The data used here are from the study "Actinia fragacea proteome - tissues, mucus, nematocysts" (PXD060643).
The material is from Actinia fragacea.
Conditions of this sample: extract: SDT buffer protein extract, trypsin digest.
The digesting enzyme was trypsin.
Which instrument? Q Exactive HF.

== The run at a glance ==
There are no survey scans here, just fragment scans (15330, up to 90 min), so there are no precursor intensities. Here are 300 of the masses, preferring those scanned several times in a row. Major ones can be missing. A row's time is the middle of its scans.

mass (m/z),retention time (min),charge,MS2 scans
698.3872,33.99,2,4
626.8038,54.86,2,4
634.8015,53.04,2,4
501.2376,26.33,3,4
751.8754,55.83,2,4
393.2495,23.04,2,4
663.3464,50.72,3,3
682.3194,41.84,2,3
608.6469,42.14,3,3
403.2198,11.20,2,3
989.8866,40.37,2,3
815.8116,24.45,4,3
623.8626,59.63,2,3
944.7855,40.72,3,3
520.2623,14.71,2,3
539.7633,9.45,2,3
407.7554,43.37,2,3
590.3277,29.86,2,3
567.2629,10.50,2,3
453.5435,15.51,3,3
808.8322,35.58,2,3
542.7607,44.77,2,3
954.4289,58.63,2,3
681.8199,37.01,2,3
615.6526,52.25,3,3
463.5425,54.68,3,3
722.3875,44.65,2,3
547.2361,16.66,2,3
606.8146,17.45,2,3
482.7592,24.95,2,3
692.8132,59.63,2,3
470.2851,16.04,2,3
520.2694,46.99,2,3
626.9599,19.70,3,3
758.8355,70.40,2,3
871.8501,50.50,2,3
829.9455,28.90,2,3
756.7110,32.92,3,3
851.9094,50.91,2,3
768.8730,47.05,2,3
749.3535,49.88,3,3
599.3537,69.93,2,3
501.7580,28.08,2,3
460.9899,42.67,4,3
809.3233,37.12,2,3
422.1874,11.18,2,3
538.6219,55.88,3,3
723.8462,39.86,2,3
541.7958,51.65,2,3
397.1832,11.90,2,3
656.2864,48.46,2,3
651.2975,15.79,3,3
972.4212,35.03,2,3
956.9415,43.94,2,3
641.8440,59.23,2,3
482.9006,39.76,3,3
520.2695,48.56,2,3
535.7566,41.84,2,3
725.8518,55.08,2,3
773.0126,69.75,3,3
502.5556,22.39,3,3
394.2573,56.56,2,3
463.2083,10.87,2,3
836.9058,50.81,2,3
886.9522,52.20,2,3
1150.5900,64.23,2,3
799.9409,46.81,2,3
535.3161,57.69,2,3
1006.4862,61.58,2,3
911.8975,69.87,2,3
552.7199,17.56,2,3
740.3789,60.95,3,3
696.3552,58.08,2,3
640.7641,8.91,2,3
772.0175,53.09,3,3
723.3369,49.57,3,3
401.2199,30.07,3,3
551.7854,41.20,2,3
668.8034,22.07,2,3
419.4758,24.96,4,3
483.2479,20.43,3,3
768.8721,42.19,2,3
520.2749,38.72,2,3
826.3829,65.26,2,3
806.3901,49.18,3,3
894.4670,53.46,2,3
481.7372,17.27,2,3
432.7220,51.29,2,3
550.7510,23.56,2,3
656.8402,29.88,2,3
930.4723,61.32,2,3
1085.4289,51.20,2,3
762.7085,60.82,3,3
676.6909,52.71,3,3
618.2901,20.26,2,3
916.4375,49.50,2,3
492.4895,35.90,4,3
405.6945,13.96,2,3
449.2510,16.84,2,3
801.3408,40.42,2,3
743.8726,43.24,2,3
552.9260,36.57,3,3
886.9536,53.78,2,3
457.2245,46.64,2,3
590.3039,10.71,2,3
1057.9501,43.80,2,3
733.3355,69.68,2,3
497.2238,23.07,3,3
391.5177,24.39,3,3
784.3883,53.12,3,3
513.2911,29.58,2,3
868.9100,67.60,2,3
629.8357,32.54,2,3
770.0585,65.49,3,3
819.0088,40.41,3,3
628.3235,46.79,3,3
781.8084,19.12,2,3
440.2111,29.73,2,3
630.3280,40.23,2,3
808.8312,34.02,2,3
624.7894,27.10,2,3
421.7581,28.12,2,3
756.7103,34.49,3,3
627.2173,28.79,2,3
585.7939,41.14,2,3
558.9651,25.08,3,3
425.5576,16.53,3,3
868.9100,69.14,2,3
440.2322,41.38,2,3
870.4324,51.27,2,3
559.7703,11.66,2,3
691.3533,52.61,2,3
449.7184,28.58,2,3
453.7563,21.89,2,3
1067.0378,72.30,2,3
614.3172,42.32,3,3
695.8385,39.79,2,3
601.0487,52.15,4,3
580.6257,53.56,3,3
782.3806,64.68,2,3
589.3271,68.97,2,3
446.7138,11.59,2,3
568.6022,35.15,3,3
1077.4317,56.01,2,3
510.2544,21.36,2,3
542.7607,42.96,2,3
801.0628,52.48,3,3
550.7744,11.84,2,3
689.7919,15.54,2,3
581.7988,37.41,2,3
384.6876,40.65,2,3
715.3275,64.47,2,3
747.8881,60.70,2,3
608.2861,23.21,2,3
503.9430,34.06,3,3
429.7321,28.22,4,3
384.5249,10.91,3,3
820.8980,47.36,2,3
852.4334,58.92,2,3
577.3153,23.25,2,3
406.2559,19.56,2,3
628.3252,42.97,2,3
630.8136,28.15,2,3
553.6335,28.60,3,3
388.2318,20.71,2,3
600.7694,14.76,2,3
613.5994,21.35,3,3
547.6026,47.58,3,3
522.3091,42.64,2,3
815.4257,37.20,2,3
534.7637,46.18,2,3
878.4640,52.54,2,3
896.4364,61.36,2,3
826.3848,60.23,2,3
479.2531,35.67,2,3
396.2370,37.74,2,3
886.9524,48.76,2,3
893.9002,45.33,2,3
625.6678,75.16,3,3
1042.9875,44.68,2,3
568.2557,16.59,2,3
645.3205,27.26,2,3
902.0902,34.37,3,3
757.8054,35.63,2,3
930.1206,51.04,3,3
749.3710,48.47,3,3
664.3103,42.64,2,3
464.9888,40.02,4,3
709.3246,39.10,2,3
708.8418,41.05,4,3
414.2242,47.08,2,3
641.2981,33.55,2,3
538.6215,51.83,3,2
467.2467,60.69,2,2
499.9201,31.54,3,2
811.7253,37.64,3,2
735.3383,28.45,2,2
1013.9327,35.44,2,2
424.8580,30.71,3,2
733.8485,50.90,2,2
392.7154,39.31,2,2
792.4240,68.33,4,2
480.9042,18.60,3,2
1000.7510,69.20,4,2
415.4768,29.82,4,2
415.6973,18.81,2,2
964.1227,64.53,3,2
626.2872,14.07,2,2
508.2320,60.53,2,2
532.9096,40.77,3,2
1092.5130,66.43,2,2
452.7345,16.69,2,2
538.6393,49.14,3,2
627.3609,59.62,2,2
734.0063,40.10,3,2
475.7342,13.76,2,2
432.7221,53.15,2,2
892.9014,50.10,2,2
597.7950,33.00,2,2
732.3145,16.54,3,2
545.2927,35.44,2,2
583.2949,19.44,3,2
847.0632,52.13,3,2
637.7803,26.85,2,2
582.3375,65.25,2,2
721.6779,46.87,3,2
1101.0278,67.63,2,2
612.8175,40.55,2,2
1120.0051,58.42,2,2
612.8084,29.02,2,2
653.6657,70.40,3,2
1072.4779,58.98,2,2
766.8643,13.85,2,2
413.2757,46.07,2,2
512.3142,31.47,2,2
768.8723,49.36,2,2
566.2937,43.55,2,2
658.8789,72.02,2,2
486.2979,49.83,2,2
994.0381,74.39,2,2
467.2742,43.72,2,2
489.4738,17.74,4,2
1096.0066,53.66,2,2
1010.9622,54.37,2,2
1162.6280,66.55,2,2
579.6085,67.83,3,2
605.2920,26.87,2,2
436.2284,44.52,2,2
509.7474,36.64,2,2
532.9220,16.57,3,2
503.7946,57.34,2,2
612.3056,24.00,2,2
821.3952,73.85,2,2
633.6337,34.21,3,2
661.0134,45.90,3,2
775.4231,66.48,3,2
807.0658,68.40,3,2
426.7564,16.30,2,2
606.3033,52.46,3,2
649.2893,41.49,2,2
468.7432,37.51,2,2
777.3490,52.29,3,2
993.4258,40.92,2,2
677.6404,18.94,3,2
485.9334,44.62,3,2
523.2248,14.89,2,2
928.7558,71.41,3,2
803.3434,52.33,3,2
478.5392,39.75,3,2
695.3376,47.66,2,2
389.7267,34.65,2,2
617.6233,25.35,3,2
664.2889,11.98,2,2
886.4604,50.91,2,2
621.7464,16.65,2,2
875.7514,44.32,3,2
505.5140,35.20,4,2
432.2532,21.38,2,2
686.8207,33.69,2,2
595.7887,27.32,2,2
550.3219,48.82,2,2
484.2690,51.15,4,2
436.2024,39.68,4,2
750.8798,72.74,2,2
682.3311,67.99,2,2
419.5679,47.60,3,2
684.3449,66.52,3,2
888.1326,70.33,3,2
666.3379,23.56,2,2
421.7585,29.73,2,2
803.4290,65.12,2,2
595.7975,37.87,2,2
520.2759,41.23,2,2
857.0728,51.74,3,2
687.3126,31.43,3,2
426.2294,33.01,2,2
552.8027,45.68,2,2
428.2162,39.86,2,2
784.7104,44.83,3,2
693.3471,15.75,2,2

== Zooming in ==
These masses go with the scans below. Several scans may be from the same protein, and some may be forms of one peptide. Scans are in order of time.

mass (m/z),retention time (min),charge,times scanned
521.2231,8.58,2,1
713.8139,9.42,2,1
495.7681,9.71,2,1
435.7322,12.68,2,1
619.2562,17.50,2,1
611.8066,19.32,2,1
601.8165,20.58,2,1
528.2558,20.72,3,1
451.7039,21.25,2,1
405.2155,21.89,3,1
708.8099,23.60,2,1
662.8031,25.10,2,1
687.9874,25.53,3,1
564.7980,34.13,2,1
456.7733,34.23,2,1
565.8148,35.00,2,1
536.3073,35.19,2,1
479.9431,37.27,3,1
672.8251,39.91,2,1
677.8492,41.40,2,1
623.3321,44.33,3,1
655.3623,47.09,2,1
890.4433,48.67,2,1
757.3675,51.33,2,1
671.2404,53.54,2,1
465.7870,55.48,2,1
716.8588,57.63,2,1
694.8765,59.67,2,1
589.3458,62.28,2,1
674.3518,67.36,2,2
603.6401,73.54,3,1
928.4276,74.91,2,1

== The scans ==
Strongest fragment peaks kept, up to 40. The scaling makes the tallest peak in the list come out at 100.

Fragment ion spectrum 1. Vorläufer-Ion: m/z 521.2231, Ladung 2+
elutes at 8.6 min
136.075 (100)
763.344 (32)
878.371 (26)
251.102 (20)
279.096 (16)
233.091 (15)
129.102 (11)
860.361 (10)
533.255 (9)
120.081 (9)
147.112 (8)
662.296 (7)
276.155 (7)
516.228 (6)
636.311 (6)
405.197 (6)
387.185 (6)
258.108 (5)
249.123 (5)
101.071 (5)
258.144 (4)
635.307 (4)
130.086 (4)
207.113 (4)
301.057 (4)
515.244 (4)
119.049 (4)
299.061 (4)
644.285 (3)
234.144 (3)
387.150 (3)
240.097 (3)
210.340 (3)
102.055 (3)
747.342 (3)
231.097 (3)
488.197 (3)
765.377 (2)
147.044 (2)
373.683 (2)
Peptide call: YDTEQEEK, secure
Source protein: Transgelin-3-like (LOC116290246, A0A6P8H9H3, Actinia tenebrosa)
Ions assigned:
ion	m/z
imm. Y	136.075
y6	763.344
y7	878.371
a2	251.102
b2	279.096
y1-H2O	129.102
y7-H2O	860.361
y4	533.255
y1	147.112
y5	662.296
y2	276.155
y4-NH3	516.228
y3	405.197
y3-H2O	387.185
internal EQ	258.108
imm. Q	101.071
y2-H2O	258.144
y1-NH3	130.086
y4-H2O	515.244
y5-H2O	644.285
internal EQE	387.150
internal EQ-H2O	240.097
imm. E	102.055
internal TE	231.097
internal TEQE	488.197

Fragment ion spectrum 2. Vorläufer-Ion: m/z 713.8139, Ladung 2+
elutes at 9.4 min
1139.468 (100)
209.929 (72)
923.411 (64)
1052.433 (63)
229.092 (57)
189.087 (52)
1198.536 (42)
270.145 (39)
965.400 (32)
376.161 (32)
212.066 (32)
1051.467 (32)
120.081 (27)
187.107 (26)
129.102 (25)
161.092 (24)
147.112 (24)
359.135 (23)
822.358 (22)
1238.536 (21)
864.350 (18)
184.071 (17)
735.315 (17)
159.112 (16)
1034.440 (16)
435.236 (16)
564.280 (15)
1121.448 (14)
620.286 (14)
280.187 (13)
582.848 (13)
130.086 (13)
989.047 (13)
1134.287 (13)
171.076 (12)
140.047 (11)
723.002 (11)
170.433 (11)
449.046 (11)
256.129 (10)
Peptide call: TSVSSTEDNTED(me)K, uncertain; alternatively TSVSSTEDNTE(me)DK, outside chance
The fragments leave the site open.
Source protein: Titin-like (LOC116304391, A0A6P8ISM0, Actinia tenebrosa)
Ions assigned for the first candidate:
ion	m/z
y10	1139.468
y9	1052.433
b2	189.087
b3-H2O	270.145
y8	965.400
internal SV	187.107
y1-H2O	129.102
a2	161.092
y1	147.112
y11	1238.536
y7	864.350
y6	735.315
internal SV-CO	159.112
y10-H2O	1121.448
y5	620.286
y1-NH3	130.086
b2-H2O	171.076

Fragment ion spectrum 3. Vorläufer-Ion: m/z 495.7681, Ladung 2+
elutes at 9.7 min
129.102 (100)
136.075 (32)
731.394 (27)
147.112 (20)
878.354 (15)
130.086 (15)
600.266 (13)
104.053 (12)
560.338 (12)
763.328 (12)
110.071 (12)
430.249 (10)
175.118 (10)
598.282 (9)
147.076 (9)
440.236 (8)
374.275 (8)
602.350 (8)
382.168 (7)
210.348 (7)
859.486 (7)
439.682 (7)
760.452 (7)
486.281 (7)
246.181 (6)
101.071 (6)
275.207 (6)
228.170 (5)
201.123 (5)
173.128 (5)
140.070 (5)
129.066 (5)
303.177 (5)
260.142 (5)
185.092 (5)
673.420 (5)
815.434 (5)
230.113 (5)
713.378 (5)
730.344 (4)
Peptide call: MKEEVQVK, secure
Source protein: Caldesmon-like isoform X1 (LOC116296751, A0A6P8I7L5, Actinia tenebrosa)
Ions assigned:
ion	m/z
y1-H2O	129.102
y6	731.394
y1	147.112
y1-NH3	130.086
b5-NH3	600.266
imm. M	104.053
y7++	430.249
y5	602.350
y7	859.486
y2	246.181
imm. Q	101.071
y2-H2O	228.170
b2	260.142
y6-H2O	713.378

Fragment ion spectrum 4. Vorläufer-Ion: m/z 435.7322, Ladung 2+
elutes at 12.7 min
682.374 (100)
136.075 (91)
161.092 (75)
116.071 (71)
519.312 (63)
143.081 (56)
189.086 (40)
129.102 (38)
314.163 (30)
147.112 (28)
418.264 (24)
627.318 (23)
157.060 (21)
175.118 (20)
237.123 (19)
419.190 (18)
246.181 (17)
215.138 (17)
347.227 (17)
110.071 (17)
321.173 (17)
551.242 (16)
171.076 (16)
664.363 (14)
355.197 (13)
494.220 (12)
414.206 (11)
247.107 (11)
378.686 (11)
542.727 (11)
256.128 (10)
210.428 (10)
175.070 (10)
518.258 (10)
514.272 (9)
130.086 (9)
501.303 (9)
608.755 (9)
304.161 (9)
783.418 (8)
Peptide call: STYTATVK, secure
Source protein: Caldesmon-like isoform X1 (LOC116296751, A0A6P8I7L5, Actinia tenebrosa)
Ions assigned:
ion	m/z
y6	682.374
imm. Y	136.075
a2	161.092
y5	519.312
b2	189.086
y1-H2O	129.102
y1	147.112
y4	418.264
y2	246.181
y3	347.227
b2-H2O	171.076
y6-H2O	664.363
y1-NH3	130.086
y5-H2O	501.303
y7	783.418

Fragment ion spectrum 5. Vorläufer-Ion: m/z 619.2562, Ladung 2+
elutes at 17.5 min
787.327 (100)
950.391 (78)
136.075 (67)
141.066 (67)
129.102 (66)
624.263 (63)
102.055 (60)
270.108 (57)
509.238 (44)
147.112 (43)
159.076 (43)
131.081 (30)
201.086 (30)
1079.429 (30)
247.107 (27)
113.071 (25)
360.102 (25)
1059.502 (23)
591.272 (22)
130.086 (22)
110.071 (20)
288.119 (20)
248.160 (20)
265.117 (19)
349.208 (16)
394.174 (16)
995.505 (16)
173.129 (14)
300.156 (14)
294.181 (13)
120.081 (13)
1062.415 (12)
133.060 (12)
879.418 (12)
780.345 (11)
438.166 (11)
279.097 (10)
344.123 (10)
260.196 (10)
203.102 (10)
Peptide call: GTEYYDC(cam)TTK, secure
Source protein: Metalloendopeptidase (LOC116289599, A0A6P8HIK1, Actinia tenebrosa)
Ions assigned:
ion	m/z
y6	787.327
y7	950.391
imm. Y	136.075
b2-H2O	141.066
y1-H2O	129.102
y5	624.263
imm. E	102.055
b3-H2O	270.108
y4	509.238
y1	147.112
b2	159.076
a2	131.081
y8	1079.429
y1-NH3	130.086
b3	288.119
y2	248.160
y3	349.208
y8-NH3	1062.415
internal YD	279.097
internal TT	203.102

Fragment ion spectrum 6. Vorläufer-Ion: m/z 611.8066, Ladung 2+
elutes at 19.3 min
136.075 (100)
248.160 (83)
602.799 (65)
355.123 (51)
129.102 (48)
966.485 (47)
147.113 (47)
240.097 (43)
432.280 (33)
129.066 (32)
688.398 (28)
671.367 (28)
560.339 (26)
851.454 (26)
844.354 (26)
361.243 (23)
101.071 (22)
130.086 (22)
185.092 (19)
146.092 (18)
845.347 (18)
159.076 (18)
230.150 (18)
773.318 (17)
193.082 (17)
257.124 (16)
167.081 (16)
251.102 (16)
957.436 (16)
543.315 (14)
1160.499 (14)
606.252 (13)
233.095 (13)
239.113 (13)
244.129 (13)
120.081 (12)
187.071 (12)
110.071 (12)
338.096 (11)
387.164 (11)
Peptide call: QQDYQQAITK, secure
Source protein: Prefoldin subunit 6-like (LOC116308233, A0A6P8J478, Actinia tenebrosa)
Ions assigned:
ion	m/z
imm. Y	136.075
y2	248.160
prec-H2O++	602.799
b3-NH3	355.123
y1-H2O	129.102
y8	966.485
y1	147.113
b2-NH3	240.097
y4	432.280
y6	688.398
y6-NH3	671.367
y5	560.339
y7	851.454
b7-H2O	844.354
y3	361.243
a1	101.071
y1-NH3	130.086
b7-NH3	845.347
y2-H2O	230.150
b6-H2O	773.318
b2	257.124
b8-H2O	957.436
y5-NH3	543.315
b2-H2O	239.113

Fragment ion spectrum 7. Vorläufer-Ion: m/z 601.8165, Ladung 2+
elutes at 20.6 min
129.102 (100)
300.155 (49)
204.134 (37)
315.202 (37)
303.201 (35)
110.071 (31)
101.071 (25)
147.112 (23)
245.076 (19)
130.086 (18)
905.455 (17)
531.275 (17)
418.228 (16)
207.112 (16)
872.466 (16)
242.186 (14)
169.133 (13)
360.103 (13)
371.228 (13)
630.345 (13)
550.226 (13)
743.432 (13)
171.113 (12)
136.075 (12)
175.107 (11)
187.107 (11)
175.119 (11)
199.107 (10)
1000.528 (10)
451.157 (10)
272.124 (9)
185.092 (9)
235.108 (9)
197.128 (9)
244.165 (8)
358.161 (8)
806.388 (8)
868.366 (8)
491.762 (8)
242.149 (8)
Peptide call: TPVVEENVTSK, probable
Source protein: Muscle M-line assembly protein unc-89-like (LOC116305184, A0A6P8IYK7, Actinia tenebrosa)
Ions assigned:
ion	m/z
y1-H2O	129.102
y1	147.112
y1-NH3	130.086
y8	905.455
y5-NH3	531.275
a2	171.113
b2	199.107
y7	806.388

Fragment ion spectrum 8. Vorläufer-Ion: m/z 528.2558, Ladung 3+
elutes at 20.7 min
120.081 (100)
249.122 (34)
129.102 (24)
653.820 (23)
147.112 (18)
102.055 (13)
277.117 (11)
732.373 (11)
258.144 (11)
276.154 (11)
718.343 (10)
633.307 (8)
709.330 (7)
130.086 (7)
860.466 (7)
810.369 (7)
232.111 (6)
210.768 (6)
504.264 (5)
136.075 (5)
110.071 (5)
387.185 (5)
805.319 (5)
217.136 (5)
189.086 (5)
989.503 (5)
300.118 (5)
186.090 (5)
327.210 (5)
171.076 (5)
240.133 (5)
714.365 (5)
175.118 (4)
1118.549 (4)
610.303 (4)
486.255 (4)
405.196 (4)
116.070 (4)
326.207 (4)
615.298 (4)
Peptide call: FESTEEKAE(me)IEEK, favoured
Source protein: Titin-like (LOC116304391, A0A6P8ISM0, Actinia tenebrosa), if the peptide is right
Ions assigned:
ion	m/z
imm. F	120.081
a2	249.122
y1-H2O	129.102
y11++	653.820
y1	147.112
imm. E	102.055
b2	277.117
y6	732.373
y2-H2O	258.144
y2	276.154
y12++	718.343
y12-H2O++	709.330
y1-NH3	130.086
y7	860.466
y3-H2O	387.185
internal ST	189.086
y8	989.503
internal ST-H2O	171.076
y6-H2O	714.365
y9	1118.549
y10++	610.303
y8-H2O++	486.255
y3	405.196

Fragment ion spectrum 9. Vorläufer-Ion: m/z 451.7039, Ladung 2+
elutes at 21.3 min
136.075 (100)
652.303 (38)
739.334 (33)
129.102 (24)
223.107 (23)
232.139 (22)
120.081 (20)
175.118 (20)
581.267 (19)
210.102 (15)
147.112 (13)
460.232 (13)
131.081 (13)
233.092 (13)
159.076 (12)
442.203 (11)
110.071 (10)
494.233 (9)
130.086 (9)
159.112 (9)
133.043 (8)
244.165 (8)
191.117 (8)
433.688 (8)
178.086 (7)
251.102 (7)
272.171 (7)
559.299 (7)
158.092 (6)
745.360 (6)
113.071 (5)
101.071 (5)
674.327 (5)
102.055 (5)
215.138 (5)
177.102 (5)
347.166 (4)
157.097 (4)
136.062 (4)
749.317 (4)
Peptide call: YSASFDGR, secure
Source protein: Actin-interacting protein 1 (LOC116298675, A0A6P8ICY5, Actinia tenebrosa)
Ions assigned:
ion	m/z
imm. Y	136.075
y6	652.303
y7	739.334
a2	223.107
y2	232.139
imm. F	120.081
y1	175.118
y5	581.267
internal SA-CO	131.081
b2-H2O	233.092
internal SA	159.076
y4	494.233
b2	251.102
y1-NH3	158.092
y3	347.166

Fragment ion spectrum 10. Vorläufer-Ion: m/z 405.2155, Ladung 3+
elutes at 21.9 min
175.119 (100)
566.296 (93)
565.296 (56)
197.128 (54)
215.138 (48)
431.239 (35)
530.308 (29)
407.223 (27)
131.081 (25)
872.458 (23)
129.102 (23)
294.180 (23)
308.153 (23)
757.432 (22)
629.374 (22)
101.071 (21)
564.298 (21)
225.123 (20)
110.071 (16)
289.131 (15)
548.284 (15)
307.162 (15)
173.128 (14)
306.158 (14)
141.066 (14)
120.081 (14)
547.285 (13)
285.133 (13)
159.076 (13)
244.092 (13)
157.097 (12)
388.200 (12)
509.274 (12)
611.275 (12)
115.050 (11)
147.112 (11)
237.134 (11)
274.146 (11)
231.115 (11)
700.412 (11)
Peptide call: VGGQDGAVVHFK, secure
Source protein: Small ubiquitin-related modifier (LOC116308816, A0A6P8JFU1, Actinia tenebrosa)
Ions assigned:
ion	m/z
y3	431.239
y4	530.308
y8	872.458
a2	129.102
y2	294.180
y7	757.432
y5	629.374
imm. Q	101.071
imm. H	110.071
imm. F	120.081
internal DGA	244.092
b2	157.097
y1	147.112
y6	700.412

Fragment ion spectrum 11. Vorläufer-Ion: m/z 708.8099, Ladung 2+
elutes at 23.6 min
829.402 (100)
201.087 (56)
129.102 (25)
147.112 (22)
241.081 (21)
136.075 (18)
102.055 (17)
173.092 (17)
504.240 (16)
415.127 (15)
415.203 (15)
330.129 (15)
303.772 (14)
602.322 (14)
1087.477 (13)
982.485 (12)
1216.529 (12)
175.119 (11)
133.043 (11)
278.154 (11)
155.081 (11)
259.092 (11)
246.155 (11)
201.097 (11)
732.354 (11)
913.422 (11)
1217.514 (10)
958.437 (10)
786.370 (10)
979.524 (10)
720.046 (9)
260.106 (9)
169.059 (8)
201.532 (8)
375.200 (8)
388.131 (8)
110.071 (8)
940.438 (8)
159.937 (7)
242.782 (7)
Peptide call: AEEEEPLDEEAR, secure
Source protein: Caldesmon-like isoform X1 (LOC116296751, A0A6P8I7L5, Actinia tenebrosa)
Ions assigned:
ion	m/z
y7	829.402
b2	201.087
internal EE-H2O	241.081
imm. E	102.055
a2	173.092
y4	504.240
y7++	415.203
b3	330.129
y9	1087.477
y10	1216.529
y1	175.119
internal EE	259.092
y2	246.155
y6	732.354
y8	958.437
y3	375.200
internal EEE	388.131
y8-H2O	940.438

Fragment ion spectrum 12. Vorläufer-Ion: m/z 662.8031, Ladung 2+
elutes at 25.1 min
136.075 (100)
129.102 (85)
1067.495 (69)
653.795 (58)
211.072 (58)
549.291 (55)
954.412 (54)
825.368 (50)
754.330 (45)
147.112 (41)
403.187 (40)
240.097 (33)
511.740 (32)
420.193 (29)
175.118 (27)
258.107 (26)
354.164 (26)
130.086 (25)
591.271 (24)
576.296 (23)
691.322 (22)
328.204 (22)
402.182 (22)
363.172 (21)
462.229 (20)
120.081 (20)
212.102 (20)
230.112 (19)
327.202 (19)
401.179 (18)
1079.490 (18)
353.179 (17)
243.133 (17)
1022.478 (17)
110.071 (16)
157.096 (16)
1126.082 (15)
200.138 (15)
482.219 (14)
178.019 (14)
Peptide call: QEIEAYEAESR, secure
Source protein: Muscle M-line assembly protein unc-89-like (LOC116305184, A0A6P8IYK7, Actinia tenebrosa)
Ions assigned:
ion	m/z
imm. Y	136.075
y9	1067.495
prec-H2O++	653.795
y8	954.412
y7	825.368
y6	754.330
b2-H2O	240.097
y1	175.118
b2	258.107
b3-NH3	354.164
y5	591.271
y4	462.229
a2	230.112
b3-H2O	353.179
internal EI	243.133
b4-H2O	482.219

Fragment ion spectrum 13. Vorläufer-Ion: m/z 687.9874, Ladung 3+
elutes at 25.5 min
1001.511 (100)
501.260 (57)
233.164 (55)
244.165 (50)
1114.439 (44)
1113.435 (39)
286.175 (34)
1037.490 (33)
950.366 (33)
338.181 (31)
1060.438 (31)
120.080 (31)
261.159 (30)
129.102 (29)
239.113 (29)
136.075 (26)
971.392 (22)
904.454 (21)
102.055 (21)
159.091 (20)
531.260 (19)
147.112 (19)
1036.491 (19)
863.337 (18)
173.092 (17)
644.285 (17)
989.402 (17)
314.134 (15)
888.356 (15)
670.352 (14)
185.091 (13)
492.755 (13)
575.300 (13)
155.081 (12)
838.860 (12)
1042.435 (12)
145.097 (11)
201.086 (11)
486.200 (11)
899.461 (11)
Peptide call: KEGEEAEDTAPSELTTEPK selected as M+1, probable
Source protein: Muscle M-line assembly protein unc-89-like (LOC116305184, A0A6P8IYK7, Actinia tenebrosa)
Ions assigned:
ion	m/z
y9	1001.511
y9++	501.260
y2	244.165
b10	1060.438
y1-H2O	129.102
b9-H2O	971.392
y8	904.454
imm. E	102.055
y1	147.112
internal TA	173.092
b6	644.285
b9	989.402
b6-NH3++	314.134
b8	888.356
internal PS	185.091
y5	575.300
internal TA-H2O	155.081
b10-H2O	1042.435
internal TA-CO	145.097
internal EA	201.086
b9-H2O++	486.200

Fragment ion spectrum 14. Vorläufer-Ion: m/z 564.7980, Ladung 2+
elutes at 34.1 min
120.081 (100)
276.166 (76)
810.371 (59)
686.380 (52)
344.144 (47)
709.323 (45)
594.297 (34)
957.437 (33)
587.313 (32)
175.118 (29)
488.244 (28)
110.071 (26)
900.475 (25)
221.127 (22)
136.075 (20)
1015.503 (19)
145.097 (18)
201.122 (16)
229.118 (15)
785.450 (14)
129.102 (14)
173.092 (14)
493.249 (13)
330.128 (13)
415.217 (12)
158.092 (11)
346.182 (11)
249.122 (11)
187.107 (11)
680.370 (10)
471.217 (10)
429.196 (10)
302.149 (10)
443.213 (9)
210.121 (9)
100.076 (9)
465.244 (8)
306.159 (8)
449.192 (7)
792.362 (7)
Peptide call: IDDVVVPDTR, secure
Source protein: Titin-like (LOC116304391, A0A6P8ISM0, Actinia tenebrosa)
Ions assigned:
ion	m/z
y2	276.166
y6	686.380
b3	344.144
y5	587.313
y1	175.118
y4	488.244
y8	900.475
y9	1015.503
a2	201.122
b2	229.118
y7	785.450
internal DDV	330.128
a4	415.217
y1-NH3	158.092
y4-NH3	471.217
internal DDVV	429.196
b4	443.213

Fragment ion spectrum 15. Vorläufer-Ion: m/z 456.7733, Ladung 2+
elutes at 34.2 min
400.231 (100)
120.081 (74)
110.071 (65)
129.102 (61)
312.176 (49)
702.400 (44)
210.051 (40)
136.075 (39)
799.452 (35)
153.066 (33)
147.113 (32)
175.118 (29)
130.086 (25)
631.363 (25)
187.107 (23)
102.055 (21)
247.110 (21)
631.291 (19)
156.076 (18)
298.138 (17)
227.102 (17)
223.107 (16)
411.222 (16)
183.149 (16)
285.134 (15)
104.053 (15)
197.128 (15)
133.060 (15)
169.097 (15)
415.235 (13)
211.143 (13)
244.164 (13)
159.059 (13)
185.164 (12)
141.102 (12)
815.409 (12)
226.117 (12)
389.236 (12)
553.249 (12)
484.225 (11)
Peptide call: LPAEILEK, secure
Source protein: Nucleolar protein 7-like (LOC116293365, A0A6P8HVG2, Actinia tenebrosa)
Ions assigned:
ion	m/z
y7++	400.231
y1-H2O	129.102
y6	702.400
y7	799.452
y1	147.113
y1-NH3	130.086
y5	631.363
imm. E	102.055
internal PAE	298.138
b4	411.222
a2	183.149
b2	211.143
y3	389.236

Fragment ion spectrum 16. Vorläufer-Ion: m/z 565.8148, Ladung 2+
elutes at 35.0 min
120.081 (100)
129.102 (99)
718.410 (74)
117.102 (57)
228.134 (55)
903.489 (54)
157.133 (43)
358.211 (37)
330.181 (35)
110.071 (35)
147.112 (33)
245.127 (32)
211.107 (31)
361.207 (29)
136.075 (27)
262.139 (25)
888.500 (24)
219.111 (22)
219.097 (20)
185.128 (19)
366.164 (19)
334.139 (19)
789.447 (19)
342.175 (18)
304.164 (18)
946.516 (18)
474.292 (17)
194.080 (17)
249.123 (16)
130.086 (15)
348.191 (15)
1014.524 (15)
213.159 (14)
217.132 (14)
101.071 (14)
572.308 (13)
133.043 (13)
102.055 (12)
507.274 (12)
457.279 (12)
Peptide call: VQNAPFIVDK, secure
Source protein: Uncharacterized protein LOC116294985 (LOC116294985, A0A6P8I0Y9, Actinia tenebrosa)
Ions assigned:
ion	m/z
imm. F	120.081
y1-H2O	129.102
y6	718.410
b2	228.134
y8	903.489
internal PFI	358.211
y1	147.112
internal PF	245.127
b2-NH3	211.107
y3	361.207
y2	262.139
y7	789.447
b3	342.175
y4	474.292
y1-NH3	130.086
y9-NH3	1014.524
internal IV	213.159
internal PF-CO	217.132
imm. Q	101.071
internal PFIVD	572.308
y9-H2O++	507.274
internal PFIV	457.279

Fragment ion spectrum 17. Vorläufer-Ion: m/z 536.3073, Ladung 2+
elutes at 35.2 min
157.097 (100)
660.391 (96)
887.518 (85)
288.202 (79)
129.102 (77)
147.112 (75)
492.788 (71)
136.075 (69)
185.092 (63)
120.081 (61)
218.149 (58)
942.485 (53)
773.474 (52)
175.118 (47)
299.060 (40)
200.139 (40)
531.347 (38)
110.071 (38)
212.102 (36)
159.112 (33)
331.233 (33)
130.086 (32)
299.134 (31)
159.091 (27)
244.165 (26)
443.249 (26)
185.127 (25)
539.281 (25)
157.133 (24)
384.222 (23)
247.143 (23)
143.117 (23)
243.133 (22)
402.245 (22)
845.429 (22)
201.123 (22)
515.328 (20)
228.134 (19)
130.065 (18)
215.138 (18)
Peptide call: SPNIETVIAK, secure
Source protein: Alpha-adducin-like (LOC116291292, A0A6P8HNR1, Actinia tenebrosa)
Ions assigned:
ion	m/z
a2	157.097
y6	660.391
y8	887.518
y1-H2O	129.102
y1	147.112
y9++	492.788
b2	185.092
y2	218.149
y7	773.474
y2-H2O	200.139
y5	531.347
internal PN	212.102
y3	331.233
y1-NH3	130.086
b3	299.134
internal IETV	443.249
internal IA	185.127
internal IA-CO	157.133
internal IE	243.133
y2-NH3	201.123
internal NI	228.134
internal IE-CO	215.138

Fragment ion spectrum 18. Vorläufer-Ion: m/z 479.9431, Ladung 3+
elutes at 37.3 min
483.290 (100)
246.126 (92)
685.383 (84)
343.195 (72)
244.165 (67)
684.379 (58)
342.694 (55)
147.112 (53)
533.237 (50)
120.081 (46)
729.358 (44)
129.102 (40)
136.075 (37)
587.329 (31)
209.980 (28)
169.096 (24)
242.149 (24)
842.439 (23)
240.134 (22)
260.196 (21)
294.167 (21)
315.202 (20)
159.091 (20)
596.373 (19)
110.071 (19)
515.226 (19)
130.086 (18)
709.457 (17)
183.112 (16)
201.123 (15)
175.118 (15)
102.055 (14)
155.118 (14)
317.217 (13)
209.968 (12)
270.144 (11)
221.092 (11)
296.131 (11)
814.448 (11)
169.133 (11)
Peptide call: KMDGTPVIIPAAPK, secure
Source protein: Titin-like (LOC116304391, A0A6P8ISM0, Actinia tenebrosa)
Ions assigned:
ion	m/z
y5	483.290
y2	244.165
y1	147.112
b5	533.237
b7	729.358
y1-H2O	129.102
y5++	242.149
b8	842.439
internal PAA	240.134
y3	315.202
y6	596.373
b5-H2O	515.226
y1-NH3	130.086
y7	709.457
a8	814.448

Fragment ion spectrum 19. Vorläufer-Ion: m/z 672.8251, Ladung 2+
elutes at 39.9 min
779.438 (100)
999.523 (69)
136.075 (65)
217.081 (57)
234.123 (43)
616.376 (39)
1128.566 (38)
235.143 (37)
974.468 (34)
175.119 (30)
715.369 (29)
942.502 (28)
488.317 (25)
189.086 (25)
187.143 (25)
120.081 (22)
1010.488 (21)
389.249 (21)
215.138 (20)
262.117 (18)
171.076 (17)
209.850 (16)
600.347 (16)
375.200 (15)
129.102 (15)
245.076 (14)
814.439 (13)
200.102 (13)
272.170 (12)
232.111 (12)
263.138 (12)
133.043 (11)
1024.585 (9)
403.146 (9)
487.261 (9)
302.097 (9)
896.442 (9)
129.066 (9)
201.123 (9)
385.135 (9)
Peptide call: TDEGYYQVTLR, secure
Source protein: a variant or close relative of Hemicentin-1-like (LOC116295302, A0A6P8I233, Actinia tenebrosa)
Ions assigned:
ion	m/z
y6	779.438
y8	999.523
imm. Y	136.075
b2	217.081
y5	616.376
y9	1128.566
y1	175.119
y7	942.502
y4	488.317
a2	189.086
internal TL-CO	187.143
y3	389.249
internal TL	215.138
internal DE	245.076
b4	403.146
internal DEG	302.097
internal VT	201.123
b4-H2O	385.135

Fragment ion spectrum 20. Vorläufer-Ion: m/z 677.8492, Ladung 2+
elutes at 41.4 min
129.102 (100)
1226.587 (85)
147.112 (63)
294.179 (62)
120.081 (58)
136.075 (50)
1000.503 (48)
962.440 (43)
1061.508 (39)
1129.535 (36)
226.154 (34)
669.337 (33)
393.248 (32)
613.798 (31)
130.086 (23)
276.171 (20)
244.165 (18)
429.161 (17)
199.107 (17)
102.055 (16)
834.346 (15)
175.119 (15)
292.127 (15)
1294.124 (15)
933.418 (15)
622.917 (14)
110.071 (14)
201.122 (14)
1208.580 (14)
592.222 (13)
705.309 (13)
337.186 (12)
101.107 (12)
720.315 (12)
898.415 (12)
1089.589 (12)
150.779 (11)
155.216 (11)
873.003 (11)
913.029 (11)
Peptide call: KPESDYLEVFK, secure
Source protein: Caldesmon-like isoform X1 (LOC116296751, A0A6P8I7L5, Actinia tenebrosa)
Ions assigned:
ion	m/z
y1-H2O	129.102
y10	1226.587
y1	147.112
y2	294.179
imm. F	120.081
imm. Y	136.075
y8	1000.503
b8	962.440
b9	1061.508
y9	1129.535
b2	226.154
prec-NH3++	669.337
y3	393.248
y10++	613.798
y1-NH3	130.086
y2-H2O	276.171
internal PESD	429.161
imm. E	102.055
b10	1208.580
internal PESDY	592.222
internal PESDYL	705.309
b3-H2O	337.186
a1	101.107
b6	720.315

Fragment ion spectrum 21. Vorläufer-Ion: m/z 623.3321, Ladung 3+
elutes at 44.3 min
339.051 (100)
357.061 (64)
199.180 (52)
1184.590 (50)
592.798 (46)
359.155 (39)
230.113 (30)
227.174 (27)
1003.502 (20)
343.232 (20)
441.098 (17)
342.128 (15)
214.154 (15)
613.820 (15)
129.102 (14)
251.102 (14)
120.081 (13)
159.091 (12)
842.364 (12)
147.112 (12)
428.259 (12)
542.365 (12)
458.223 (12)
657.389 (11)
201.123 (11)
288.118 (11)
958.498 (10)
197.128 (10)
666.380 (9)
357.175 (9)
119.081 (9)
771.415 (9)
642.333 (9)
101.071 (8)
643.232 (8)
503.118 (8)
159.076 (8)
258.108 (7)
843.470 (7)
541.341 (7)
Peptide call: LLTQEVPEDWDAKPVK, secure
Source protein: Protein disulfide-isomerase (LOC116295368, A0A6P8I2E5, Actinia tenebrosa)
Ions assigned:
ion	m/z
a2	199.180
y10	1184.590
y10++	592.798
internal TQE	359.155
b2	227.174
y3	343.232
internal PED	342.128
y1-H2O	129.102
imm. W	159.091
y1	147.112
y5	542.365
internal TQEV	458.223
y6	657.389
y8	958.498
b6-H2O	666.380
internal QEV	357.175
y11++	642.333
imm. Q	101.071
internal PEDWD	643.232
y7	843.470

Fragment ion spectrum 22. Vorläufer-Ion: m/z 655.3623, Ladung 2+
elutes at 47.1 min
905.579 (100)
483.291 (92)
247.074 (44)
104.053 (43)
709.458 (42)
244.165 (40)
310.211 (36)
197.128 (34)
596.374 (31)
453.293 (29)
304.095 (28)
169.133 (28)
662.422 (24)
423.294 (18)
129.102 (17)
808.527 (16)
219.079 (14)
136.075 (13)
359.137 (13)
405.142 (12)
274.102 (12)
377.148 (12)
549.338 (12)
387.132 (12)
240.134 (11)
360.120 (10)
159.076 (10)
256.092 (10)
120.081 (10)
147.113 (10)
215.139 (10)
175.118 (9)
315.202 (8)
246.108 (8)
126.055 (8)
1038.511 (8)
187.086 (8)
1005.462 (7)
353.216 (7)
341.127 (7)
Compared with scan 18, the neutral mass is about 128.10 Da lighter. The peaks in common include that scan's y1, y2, y3, y5, y6 and y7. Shifted by that mass: that scan's b5 to 405.142 (b4 here).
Peptide call: MDGTPVIIPAAPK, secure
Source protein: Titin-like (LOC116304391, A0A6P8ISM0, Actinia tenebrosa)
Ions assigned:
ion	m/z
y9	905.579
y5	483.291
b2	247.074
imm. M	104.053
y7	709.458
y2	244.165
internal PVI	310.211
internal PV	197.128
y6	596.374
y9++	453.293
b3	304.095
internal PV-CO	169.133
internal PVII	423.294
y1-H2O	129.102
y8	808.527
a2	219.079
b4	405.142
internal DGT	274.102
a4	377.148
b4-H2O	387.132
internal PAA	240.134
internal GT	159.076
internal DGT-H2O	256.092
y1	147.113
y3	315.202
internal IPAA	353.216

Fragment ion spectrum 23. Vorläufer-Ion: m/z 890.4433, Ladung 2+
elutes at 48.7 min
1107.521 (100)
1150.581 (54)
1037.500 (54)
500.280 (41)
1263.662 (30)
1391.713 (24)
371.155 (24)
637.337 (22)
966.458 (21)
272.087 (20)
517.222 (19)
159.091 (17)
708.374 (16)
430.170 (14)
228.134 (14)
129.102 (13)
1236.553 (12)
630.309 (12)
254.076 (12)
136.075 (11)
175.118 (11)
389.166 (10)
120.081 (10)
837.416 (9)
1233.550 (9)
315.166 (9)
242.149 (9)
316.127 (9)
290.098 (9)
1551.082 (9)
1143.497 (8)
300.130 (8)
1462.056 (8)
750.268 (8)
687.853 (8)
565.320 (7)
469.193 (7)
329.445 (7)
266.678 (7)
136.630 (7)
Peptide call: DSSVQILAEEAHPLDR, secure
Source protein: ATP synthase F(1) complex subunit delta, mitochondrial (LOC116294842, A0A6P8HT25, Actinia tenebrosa)
Ions assigned:
ion	m/z
y10	1150.581
y9	1037.500
y4	500.280
y11	1263.662
y12	1391.713
b4-H2O	371.155
y5	637.337
y8	966.458
b3-H2O	272.087
b5	517.222
y6	708.374
internal VQ	228.134
b6	630.309
y1	175.118
b4	389.166
y7	837.416
internal SVQ	315.166
internal QI	242.149
b3	290.098
y12-NH3++	687.853

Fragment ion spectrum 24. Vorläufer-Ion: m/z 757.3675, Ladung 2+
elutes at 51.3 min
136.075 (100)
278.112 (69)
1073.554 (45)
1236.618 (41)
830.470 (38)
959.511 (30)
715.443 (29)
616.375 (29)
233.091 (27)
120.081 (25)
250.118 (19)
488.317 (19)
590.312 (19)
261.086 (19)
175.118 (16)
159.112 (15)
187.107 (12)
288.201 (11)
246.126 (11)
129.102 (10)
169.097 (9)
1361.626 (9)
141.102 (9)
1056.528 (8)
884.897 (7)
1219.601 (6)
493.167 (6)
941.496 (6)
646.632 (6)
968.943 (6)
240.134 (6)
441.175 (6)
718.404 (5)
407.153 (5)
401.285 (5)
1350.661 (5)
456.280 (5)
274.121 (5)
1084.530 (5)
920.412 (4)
Peptide call: YNYNEDVQSILR, secure
Source protein: Uncharacterized protein LOC116294985 (LOC116294985, A0A6P8I0Y9, Actinia tenebrosa)
Ions assigned:
ion	m/z
imm. Y	136.075
b2	278.112
y9	1073.554
y10	1236.618
y7	830.470
y8	959.511
y6	715.443
y5	616.375
a2	250.118
y4	488.317
b2-NH3	261.086
y1	175.118
y2	288.201
y9-NH3	1056.528
y10-NH3	1219.601
y8-H2O	941.496
b3	441.175
internal YNE	407.153
y3	401.285
y11	1350.661

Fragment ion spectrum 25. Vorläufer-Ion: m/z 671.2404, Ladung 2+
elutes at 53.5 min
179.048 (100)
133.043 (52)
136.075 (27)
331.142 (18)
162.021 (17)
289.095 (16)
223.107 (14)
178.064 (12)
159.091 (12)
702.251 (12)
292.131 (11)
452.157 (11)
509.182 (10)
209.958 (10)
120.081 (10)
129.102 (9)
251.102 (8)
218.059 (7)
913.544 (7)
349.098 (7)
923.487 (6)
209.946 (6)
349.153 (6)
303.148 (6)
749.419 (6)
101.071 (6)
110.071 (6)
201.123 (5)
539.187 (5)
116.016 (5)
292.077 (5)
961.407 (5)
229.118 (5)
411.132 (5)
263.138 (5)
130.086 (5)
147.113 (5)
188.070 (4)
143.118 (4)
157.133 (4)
Peptide call: SYC(cam)QYMC(cam)GLC(cam), secure
Source protein: U-actitoxin-Avd8a-like (LOC116293320, A0A6P8HV92, Actinia tenebrosa)
Ions assigned:
ion	m/z
y1	179.048
imm. C(cam)	133.043
imm. Y	136.075
y3-H2O	331.142
internal C(cam)Q	289.095
a2	223.107
b5	702.251
y2	292.131
internal YC(cam)Q	452.157
y4	509.182
b2	251.102
internal C(cam)G	218.059
internal MC(cam)G	349.098
y3	349.153
imm. Q	101.071
b4	539.187
internal MC(cam)	292.077
b3	411.132

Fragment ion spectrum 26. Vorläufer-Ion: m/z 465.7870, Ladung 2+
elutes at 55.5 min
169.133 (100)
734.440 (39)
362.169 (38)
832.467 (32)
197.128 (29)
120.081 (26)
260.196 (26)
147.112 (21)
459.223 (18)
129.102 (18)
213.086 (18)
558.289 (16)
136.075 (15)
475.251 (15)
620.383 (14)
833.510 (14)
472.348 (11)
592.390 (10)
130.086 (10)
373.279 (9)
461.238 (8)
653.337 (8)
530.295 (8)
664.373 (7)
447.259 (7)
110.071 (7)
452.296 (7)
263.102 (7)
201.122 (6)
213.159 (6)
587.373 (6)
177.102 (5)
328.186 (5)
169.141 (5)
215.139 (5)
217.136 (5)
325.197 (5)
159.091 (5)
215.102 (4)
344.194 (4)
Peptide call: PVFDVILK, secure
Source protein: Metalloendopeptidase (LOC116289599, A0A6P8HIK1, Actinia tenebrosa)
Ions assigned:
ion	m/z
a2	169.133
y6	734.440
internal VFD	362.169
b2	197.128
imm. F	120.081
y2	260.196
y1	147.112
b4	459.223
y1-H2O	129.102
b5	558.289
internal FDVI	475.251
y7	833.510
y4	472.348
y1-NH3	130.086
y3	373.279
internal VFDV	461.238
a5	530.295
internal FD	263.102
internal VI	213.159
y5	587.373
internal DVI	328.186
internal DV	215.102
b3	344.194

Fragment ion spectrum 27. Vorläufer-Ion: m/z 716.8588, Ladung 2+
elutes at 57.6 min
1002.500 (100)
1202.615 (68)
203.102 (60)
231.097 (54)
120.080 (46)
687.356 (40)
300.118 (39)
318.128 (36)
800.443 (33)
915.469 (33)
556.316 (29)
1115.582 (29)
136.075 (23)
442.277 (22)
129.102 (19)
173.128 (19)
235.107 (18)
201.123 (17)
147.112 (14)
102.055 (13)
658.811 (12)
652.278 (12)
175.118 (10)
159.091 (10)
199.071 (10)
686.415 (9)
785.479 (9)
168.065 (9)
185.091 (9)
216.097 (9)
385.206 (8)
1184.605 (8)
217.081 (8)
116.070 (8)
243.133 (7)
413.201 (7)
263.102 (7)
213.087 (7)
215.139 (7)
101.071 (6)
Peptide call: TESLSDLMNGPIR, secure
Source protein: Retinoid-inducible serine carboxypeptidase (LOC116295736, A0A6P8I3Y2, Actinia tenebrosa)
Ions assigned:
ion	m/z
y9	1002.500
y11	1202.615
a2	203.102
b2	231.097
y6	687.356
b3-H2O	300.118
b3	318.128
y7	800.443
y8	915.469
y5	556.316
y10	1115.582
y4	442.277
internal SL-CO	173.128
internal SL	201.123
imm. E	102.055
y1	175.118
internal ES-H2O	199.071
y11-H2O	1184.605
internal ES	217.081
b4-H2O	413.201
b2-H2O	213.087

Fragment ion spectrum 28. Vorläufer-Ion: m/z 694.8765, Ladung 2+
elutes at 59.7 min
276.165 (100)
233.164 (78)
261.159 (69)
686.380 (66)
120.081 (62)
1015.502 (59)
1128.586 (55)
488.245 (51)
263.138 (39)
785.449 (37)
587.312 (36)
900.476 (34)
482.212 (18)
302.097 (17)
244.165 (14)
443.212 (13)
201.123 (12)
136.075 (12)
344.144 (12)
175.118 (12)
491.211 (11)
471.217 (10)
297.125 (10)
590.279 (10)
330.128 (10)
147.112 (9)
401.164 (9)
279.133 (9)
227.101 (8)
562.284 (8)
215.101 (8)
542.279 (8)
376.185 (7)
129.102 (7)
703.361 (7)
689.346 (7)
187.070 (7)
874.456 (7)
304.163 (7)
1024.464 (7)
Against scan 14, this peptide measures about 260.16 Da heavier. The peaks in common include that scan's y1, y2, y4, y5, y6, y7, y8 and y9. Shifted by that mass: that scan's b4 to 703.361 (b6 here).
Peptide call: IFIDDVVVPDTR, secure
Source protein: Titin-like (LOC116304391, A0A6P8ISM0, Actinia tenebrosa)
Ions assigned:
ion	m/z
y2	276.165
a2	233.164
b2	261.159
y6	686.380
imm. F	120.081
y9	1015.502
y10	1128.586
y4	488.245
y7	785.449
y5	587.312
y8	900.476
internal IDDV	443.212
internal IDD	344.144
y1	175.118
internal FIDD	491.211
y4-NH3	471.217
internal DDV	330.128
internal DV	215.101
internal FID	376.185
b6	703.361

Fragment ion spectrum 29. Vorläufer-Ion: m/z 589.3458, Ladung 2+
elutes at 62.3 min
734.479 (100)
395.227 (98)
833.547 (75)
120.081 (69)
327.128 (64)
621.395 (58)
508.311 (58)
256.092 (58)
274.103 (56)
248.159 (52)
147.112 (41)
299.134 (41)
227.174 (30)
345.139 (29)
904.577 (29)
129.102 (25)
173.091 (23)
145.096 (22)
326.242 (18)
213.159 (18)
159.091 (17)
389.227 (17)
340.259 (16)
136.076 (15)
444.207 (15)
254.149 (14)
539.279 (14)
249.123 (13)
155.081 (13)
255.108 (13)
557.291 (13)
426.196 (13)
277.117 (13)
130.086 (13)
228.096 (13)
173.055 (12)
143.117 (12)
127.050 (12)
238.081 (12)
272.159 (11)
Peptide call: GDTAVILIFTK, secure
Source protein: Neural cell adhesion molecule 1-like (LOC116298478, A0A6P8ICQ8, Actinia tenebrosa)
Ions assigned:
ion	m/z
y6	734.479
y3	395.227
y7	833.547
imm. F	120.081
b4-H2O	327.128
y5	621.395
y4	508.311
b3-H2O	256.092
b3	274.103
y2	248.159
y1	147.112
internal IL	227.174
b4	345.139
y8	904.577
y1-H2O	129.102
internal TA	173.091
internal TA-CO	145.096
internal VIL	326.242
internal VI	213.159
internal ILI	340.259
b5	444.207
internal TAV-H2O	254.149
b6-H2O	539.279
internal FT	249.123
internal TA-H2O	155.081
b6	557.291
b5-H2O	426.196
y1-NH3	130.086
b2	173.055
internal TAV	272.159

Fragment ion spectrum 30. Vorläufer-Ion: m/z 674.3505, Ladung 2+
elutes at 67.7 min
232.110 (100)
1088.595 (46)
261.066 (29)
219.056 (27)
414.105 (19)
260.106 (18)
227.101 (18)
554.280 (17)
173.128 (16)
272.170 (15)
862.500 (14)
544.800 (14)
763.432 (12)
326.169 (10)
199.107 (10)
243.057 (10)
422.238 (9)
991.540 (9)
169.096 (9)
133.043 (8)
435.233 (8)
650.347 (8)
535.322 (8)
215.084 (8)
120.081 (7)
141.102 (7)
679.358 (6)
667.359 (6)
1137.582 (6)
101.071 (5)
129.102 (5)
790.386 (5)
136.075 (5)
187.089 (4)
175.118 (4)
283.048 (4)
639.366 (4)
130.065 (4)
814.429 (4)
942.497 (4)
Peptide call: C(cam)VPEVLDIFQK, secure
Source protein: Actin-depolymerizing factor 3-like (LOC116290673, A0A6P8HLX2, Actinia tenebrosa)
Ions assigned:
ion	m/z
a2	232.110
y9	1088.595
b2	260.106
internal PE	227.101
internal PEVLD	554.280
y7	862.500
y9++	544.800
y6	763.432
internal VPE	326.169
internal PE-CO	199.107
y3	422.238
y8	991.540
a1	133.043
y5	650.347
y4	535.322
imm. F	120.081
internal PEVLDI	667.359
imm. Q	101.071
y1-H2O	129.102

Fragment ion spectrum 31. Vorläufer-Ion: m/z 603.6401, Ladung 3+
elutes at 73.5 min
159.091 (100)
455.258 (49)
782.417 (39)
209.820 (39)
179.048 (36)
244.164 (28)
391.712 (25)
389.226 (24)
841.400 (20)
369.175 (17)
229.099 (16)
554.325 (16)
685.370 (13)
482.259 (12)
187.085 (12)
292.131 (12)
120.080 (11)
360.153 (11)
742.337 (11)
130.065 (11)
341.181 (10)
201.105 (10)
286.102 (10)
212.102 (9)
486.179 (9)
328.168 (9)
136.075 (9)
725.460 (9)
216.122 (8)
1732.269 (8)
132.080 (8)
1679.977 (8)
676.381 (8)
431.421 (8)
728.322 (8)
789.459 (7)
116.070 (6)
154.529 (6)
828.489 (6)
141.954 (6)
Peptide call: IPFDPDGVWPMVPNPK, probable
Source protein: Uncharacterized protein LOC116294985 (LOC116294985, A0A6P8I0Y9, Actinia tenebrosa)
Ions assigned:
ion	m/z
imm. W	159.091
y4	455.258
y7	782.417
y2	244.164
y7++	391.712
b8	841.400
internal PDGV	369.175
internal PM	229.099
y5	554.325
y6	685.370
imm. F	120.080
internal PFD	360.153
b7	742.337
y3-NH3	341.181
internal PM-CO	201.105
internal PN	212.102
internal PMV	328.168

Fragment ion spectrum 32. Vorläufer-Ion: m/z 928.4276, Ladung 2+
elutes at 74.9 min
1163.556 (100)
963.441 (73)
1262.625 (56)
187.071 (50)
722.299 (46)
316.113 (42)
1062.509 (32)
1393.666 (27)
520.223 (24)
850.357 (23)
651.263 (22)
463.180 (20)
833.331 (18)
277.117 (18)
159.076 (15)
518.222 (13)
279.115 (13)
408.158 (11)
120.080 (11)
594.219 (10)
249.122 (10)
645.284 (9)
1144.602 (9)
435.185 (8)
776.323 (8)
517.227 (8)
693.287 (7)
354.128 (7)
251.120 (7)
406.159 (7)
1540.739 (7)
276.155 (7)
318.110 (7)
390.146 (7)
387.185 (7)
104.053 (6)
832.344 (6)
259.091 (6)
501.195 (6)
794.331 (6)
Peptide call: GEEFMVTVLQAMDEEK, secure
Source protein: Eukaryotic translation initiation factor 5A (LOC116291404, A0A6P8HHL6, Actinia tenebrosa)
Ions assigned:
ion	m/z
y10	1163.556
y8	963.441
y11	1262.625
b2	187.071
y6	722.299
b3	316.113
y9	1062.509
y12	1393.666
y4	520.223
y7	850.357
y5	651.263
b4	463.180
y7-NH3	833.331
internal EF	277.117
a2	159.076
internal FM	279.115
internal EFM	408.158
imm. F	120.080
b5	594.219
internal EF-CO	249.122
a4	435.185
b7-H2O	776.323
b6	693.287
internal FM-CO	251.120
internal EEF	406.159
y13	1540.739
y2	276.155
internal AMD	318.110
internal EFM-H2O	390.146
y3-H2O	387.185
imm. M	104.053
y7-H2O	832.344
internal EE	259.091
b7	794.331

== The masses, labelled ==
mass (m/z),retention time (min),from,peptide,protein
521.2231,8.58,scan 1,YDTEQEEK,Transgelin-3-like (A0A6P8H9H3)
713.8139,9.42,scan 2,TSVSSTEDNTED(me)K (site uncertain),Titin-like (A0A6P8ISM0)
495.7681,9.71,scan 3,MKEEVQVK,Caldesmon-like isoform X1 (A0A6P8I7L5)
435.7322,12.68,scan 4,STYTATVK,Caldesmon-like isoform X1 (A0A6P8I7L5)
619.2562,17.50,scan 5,GTEYYDC(cam)TTK,Metalloendopeptidase (A0A6P8HIK1)
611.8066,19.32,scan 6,QQDYQQAITK,Prefoldin subunit 6-like (A0A6P8J478)
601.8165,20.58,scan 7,TPVVEENVTSK,Muscle M-line assembly protein unc-89-like (A0A6P8IYK7)
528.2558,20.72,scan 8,FESTEEKAE(me)IEEK (uncertain),"Titin-like (A0A6P8ISM0), if the peptide is right"
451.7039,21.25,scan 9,YSASFDGR,Actin-interacting protein 1 (A0A6P8ICY5)
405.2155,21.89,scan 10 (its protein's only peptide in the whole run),VGGQDGAVVHFK,Small ubiquitin-related modifier (A0A6P8JFU1) (rests on one peptide)
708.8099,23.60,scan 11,AEEEEPLDEEAR,Caldesmon-like isoform X1 (A0A6P8I7L5)
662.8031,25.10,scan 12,QEIEAYEAESR,Muscle M-line assembly protein unc-89-like (A0A6P8IYK7)
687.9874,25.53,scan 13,KEGEEAEDTAPSELTTEPK selected as M+1,Muscle M-line assembly protein unc-89-like (A0A6P8IYK7)
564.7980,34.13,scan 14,IDDVVVPDTR,Titin-like (A0A6P8ISM0)
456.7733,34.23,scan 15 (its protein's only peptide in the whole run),LPAEILEK,Nucleolar protein 7-like (A0A6P8HVG2) (rests on one peptide)
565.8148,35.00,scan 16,VQNAPFIVDK,Uncharacterized protein LOC116294985 (A0A6P8I0Y9)
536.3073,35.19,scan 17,SPNIETVIAK,Alpha-adducin-like (A0A6P8HNR1)
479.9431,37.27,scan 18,KMDGTPVIIPAAPK,Titin-like (A0A6P8ISM0)
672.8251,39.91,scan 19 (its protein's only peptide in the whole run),TDEGYYQVTLR,a variant or close relative of Hemicentin-1-like (A0A6P8I233) (rests on one peptide)
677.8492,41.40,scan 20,KPESDYLEVFK,Caldesmon-like isoform X1 (A0A6P8I7L5)
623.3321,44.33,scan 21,LLTQEVPEDWDAKPVK,Protein disulfide-isomerase (A0A6P8I2E5)
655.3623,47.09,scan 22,MDGTPVIIPAAPK,Titin-like (A0A6P8ISM0)
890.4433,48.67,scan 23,DSSVQILAEEAHPLDR,"ATP synthase F(1) complex subunit delta, mitochondrial (A0A6P8HT25)"
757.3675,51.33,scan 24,YNYNEDVQSILR,Uncharacterized protein LOC116294985 (A0A6P8I0Y9)
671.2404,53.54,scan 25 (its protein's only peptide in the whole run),SYC(cam)QYMC(cam)GLC(cam),U-actitoxin-Avd8a-like (A0A6P8HV92) (rests on one peptide)
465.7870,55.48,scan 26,PVFDVILK,Metalloendopeptidase (A0A6P8HIK1)
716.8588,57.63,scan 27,TESLSDLMNGPIR,Retinoid-inducible serine carboxypeptidase (A0A6P8I3Y2)
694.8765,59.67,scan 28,IFIDDVVVPDTR,Titin-like (A0A6P8ISM0)
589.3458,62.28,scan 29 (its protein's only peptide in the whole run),GDTAVILIFTK,Neural cell adhesion molecule 1-like (A0A6P8ICQ8) (rests on one peptide)
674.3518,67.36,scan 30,C(cam)VPEVLDIFQK,Actin-depolymerizing factor 3-like (A0A6P8HLX2)
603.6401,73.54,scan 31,IPFDPDGVWPMVPNPK,Uncharacterized protein LOC116294985 (A0A6P8I0Y9)
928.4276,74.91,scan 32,GEEFMVTVLQAMDEEK,Eukaryotic translation initiation factor 5A (A0A6P8HHL6)

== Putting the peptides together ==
- Scans 2, 14, 18, 22 and 28: 5 peptides of Titin-like (LOC116304391, A0A6P8ISM0, Actinia tenebrosa). These scans cover residues 62-74, 1110-1121 and 1506-1519 of its 1627 residues. Scan 8 may belong here too.
- Scans 3, 4, 11 and 20: 4 peptides of Caldesmon-like isoform X1 (LOC116296751, A0A6P8I7L5, Actinia tenebrosa). These scans cover residues 179-186, 360-370, 625-636 and 754-761 of its 956 residues.
- Scans 5 and 26: 2 peptides of Metalloendopeptidase (LOC116289599, A0A6P8HIK1, Actinia tenebrosa). These scans cover residues 65-74 and 103-110 of its 453 residues.
- Scans 7, 12 and 13: 3 peptides of Muscle M-line assembly protein unc-89-like (LOC116305184, A0A6P8IYK7, Actinia tenebrosa). These scans cover residues 450-460, 504-514 and 650-668 of its 958 residues.
- Scans 16, 24 and 31: 3 peptides of Uncharacterized protein LOC116294985 (LOC116294985, A0A6P8I0Y9, Actinia tenebrosa). These scans cover residues 296-305, 680-691 and 999-1014 of its 1095 residues.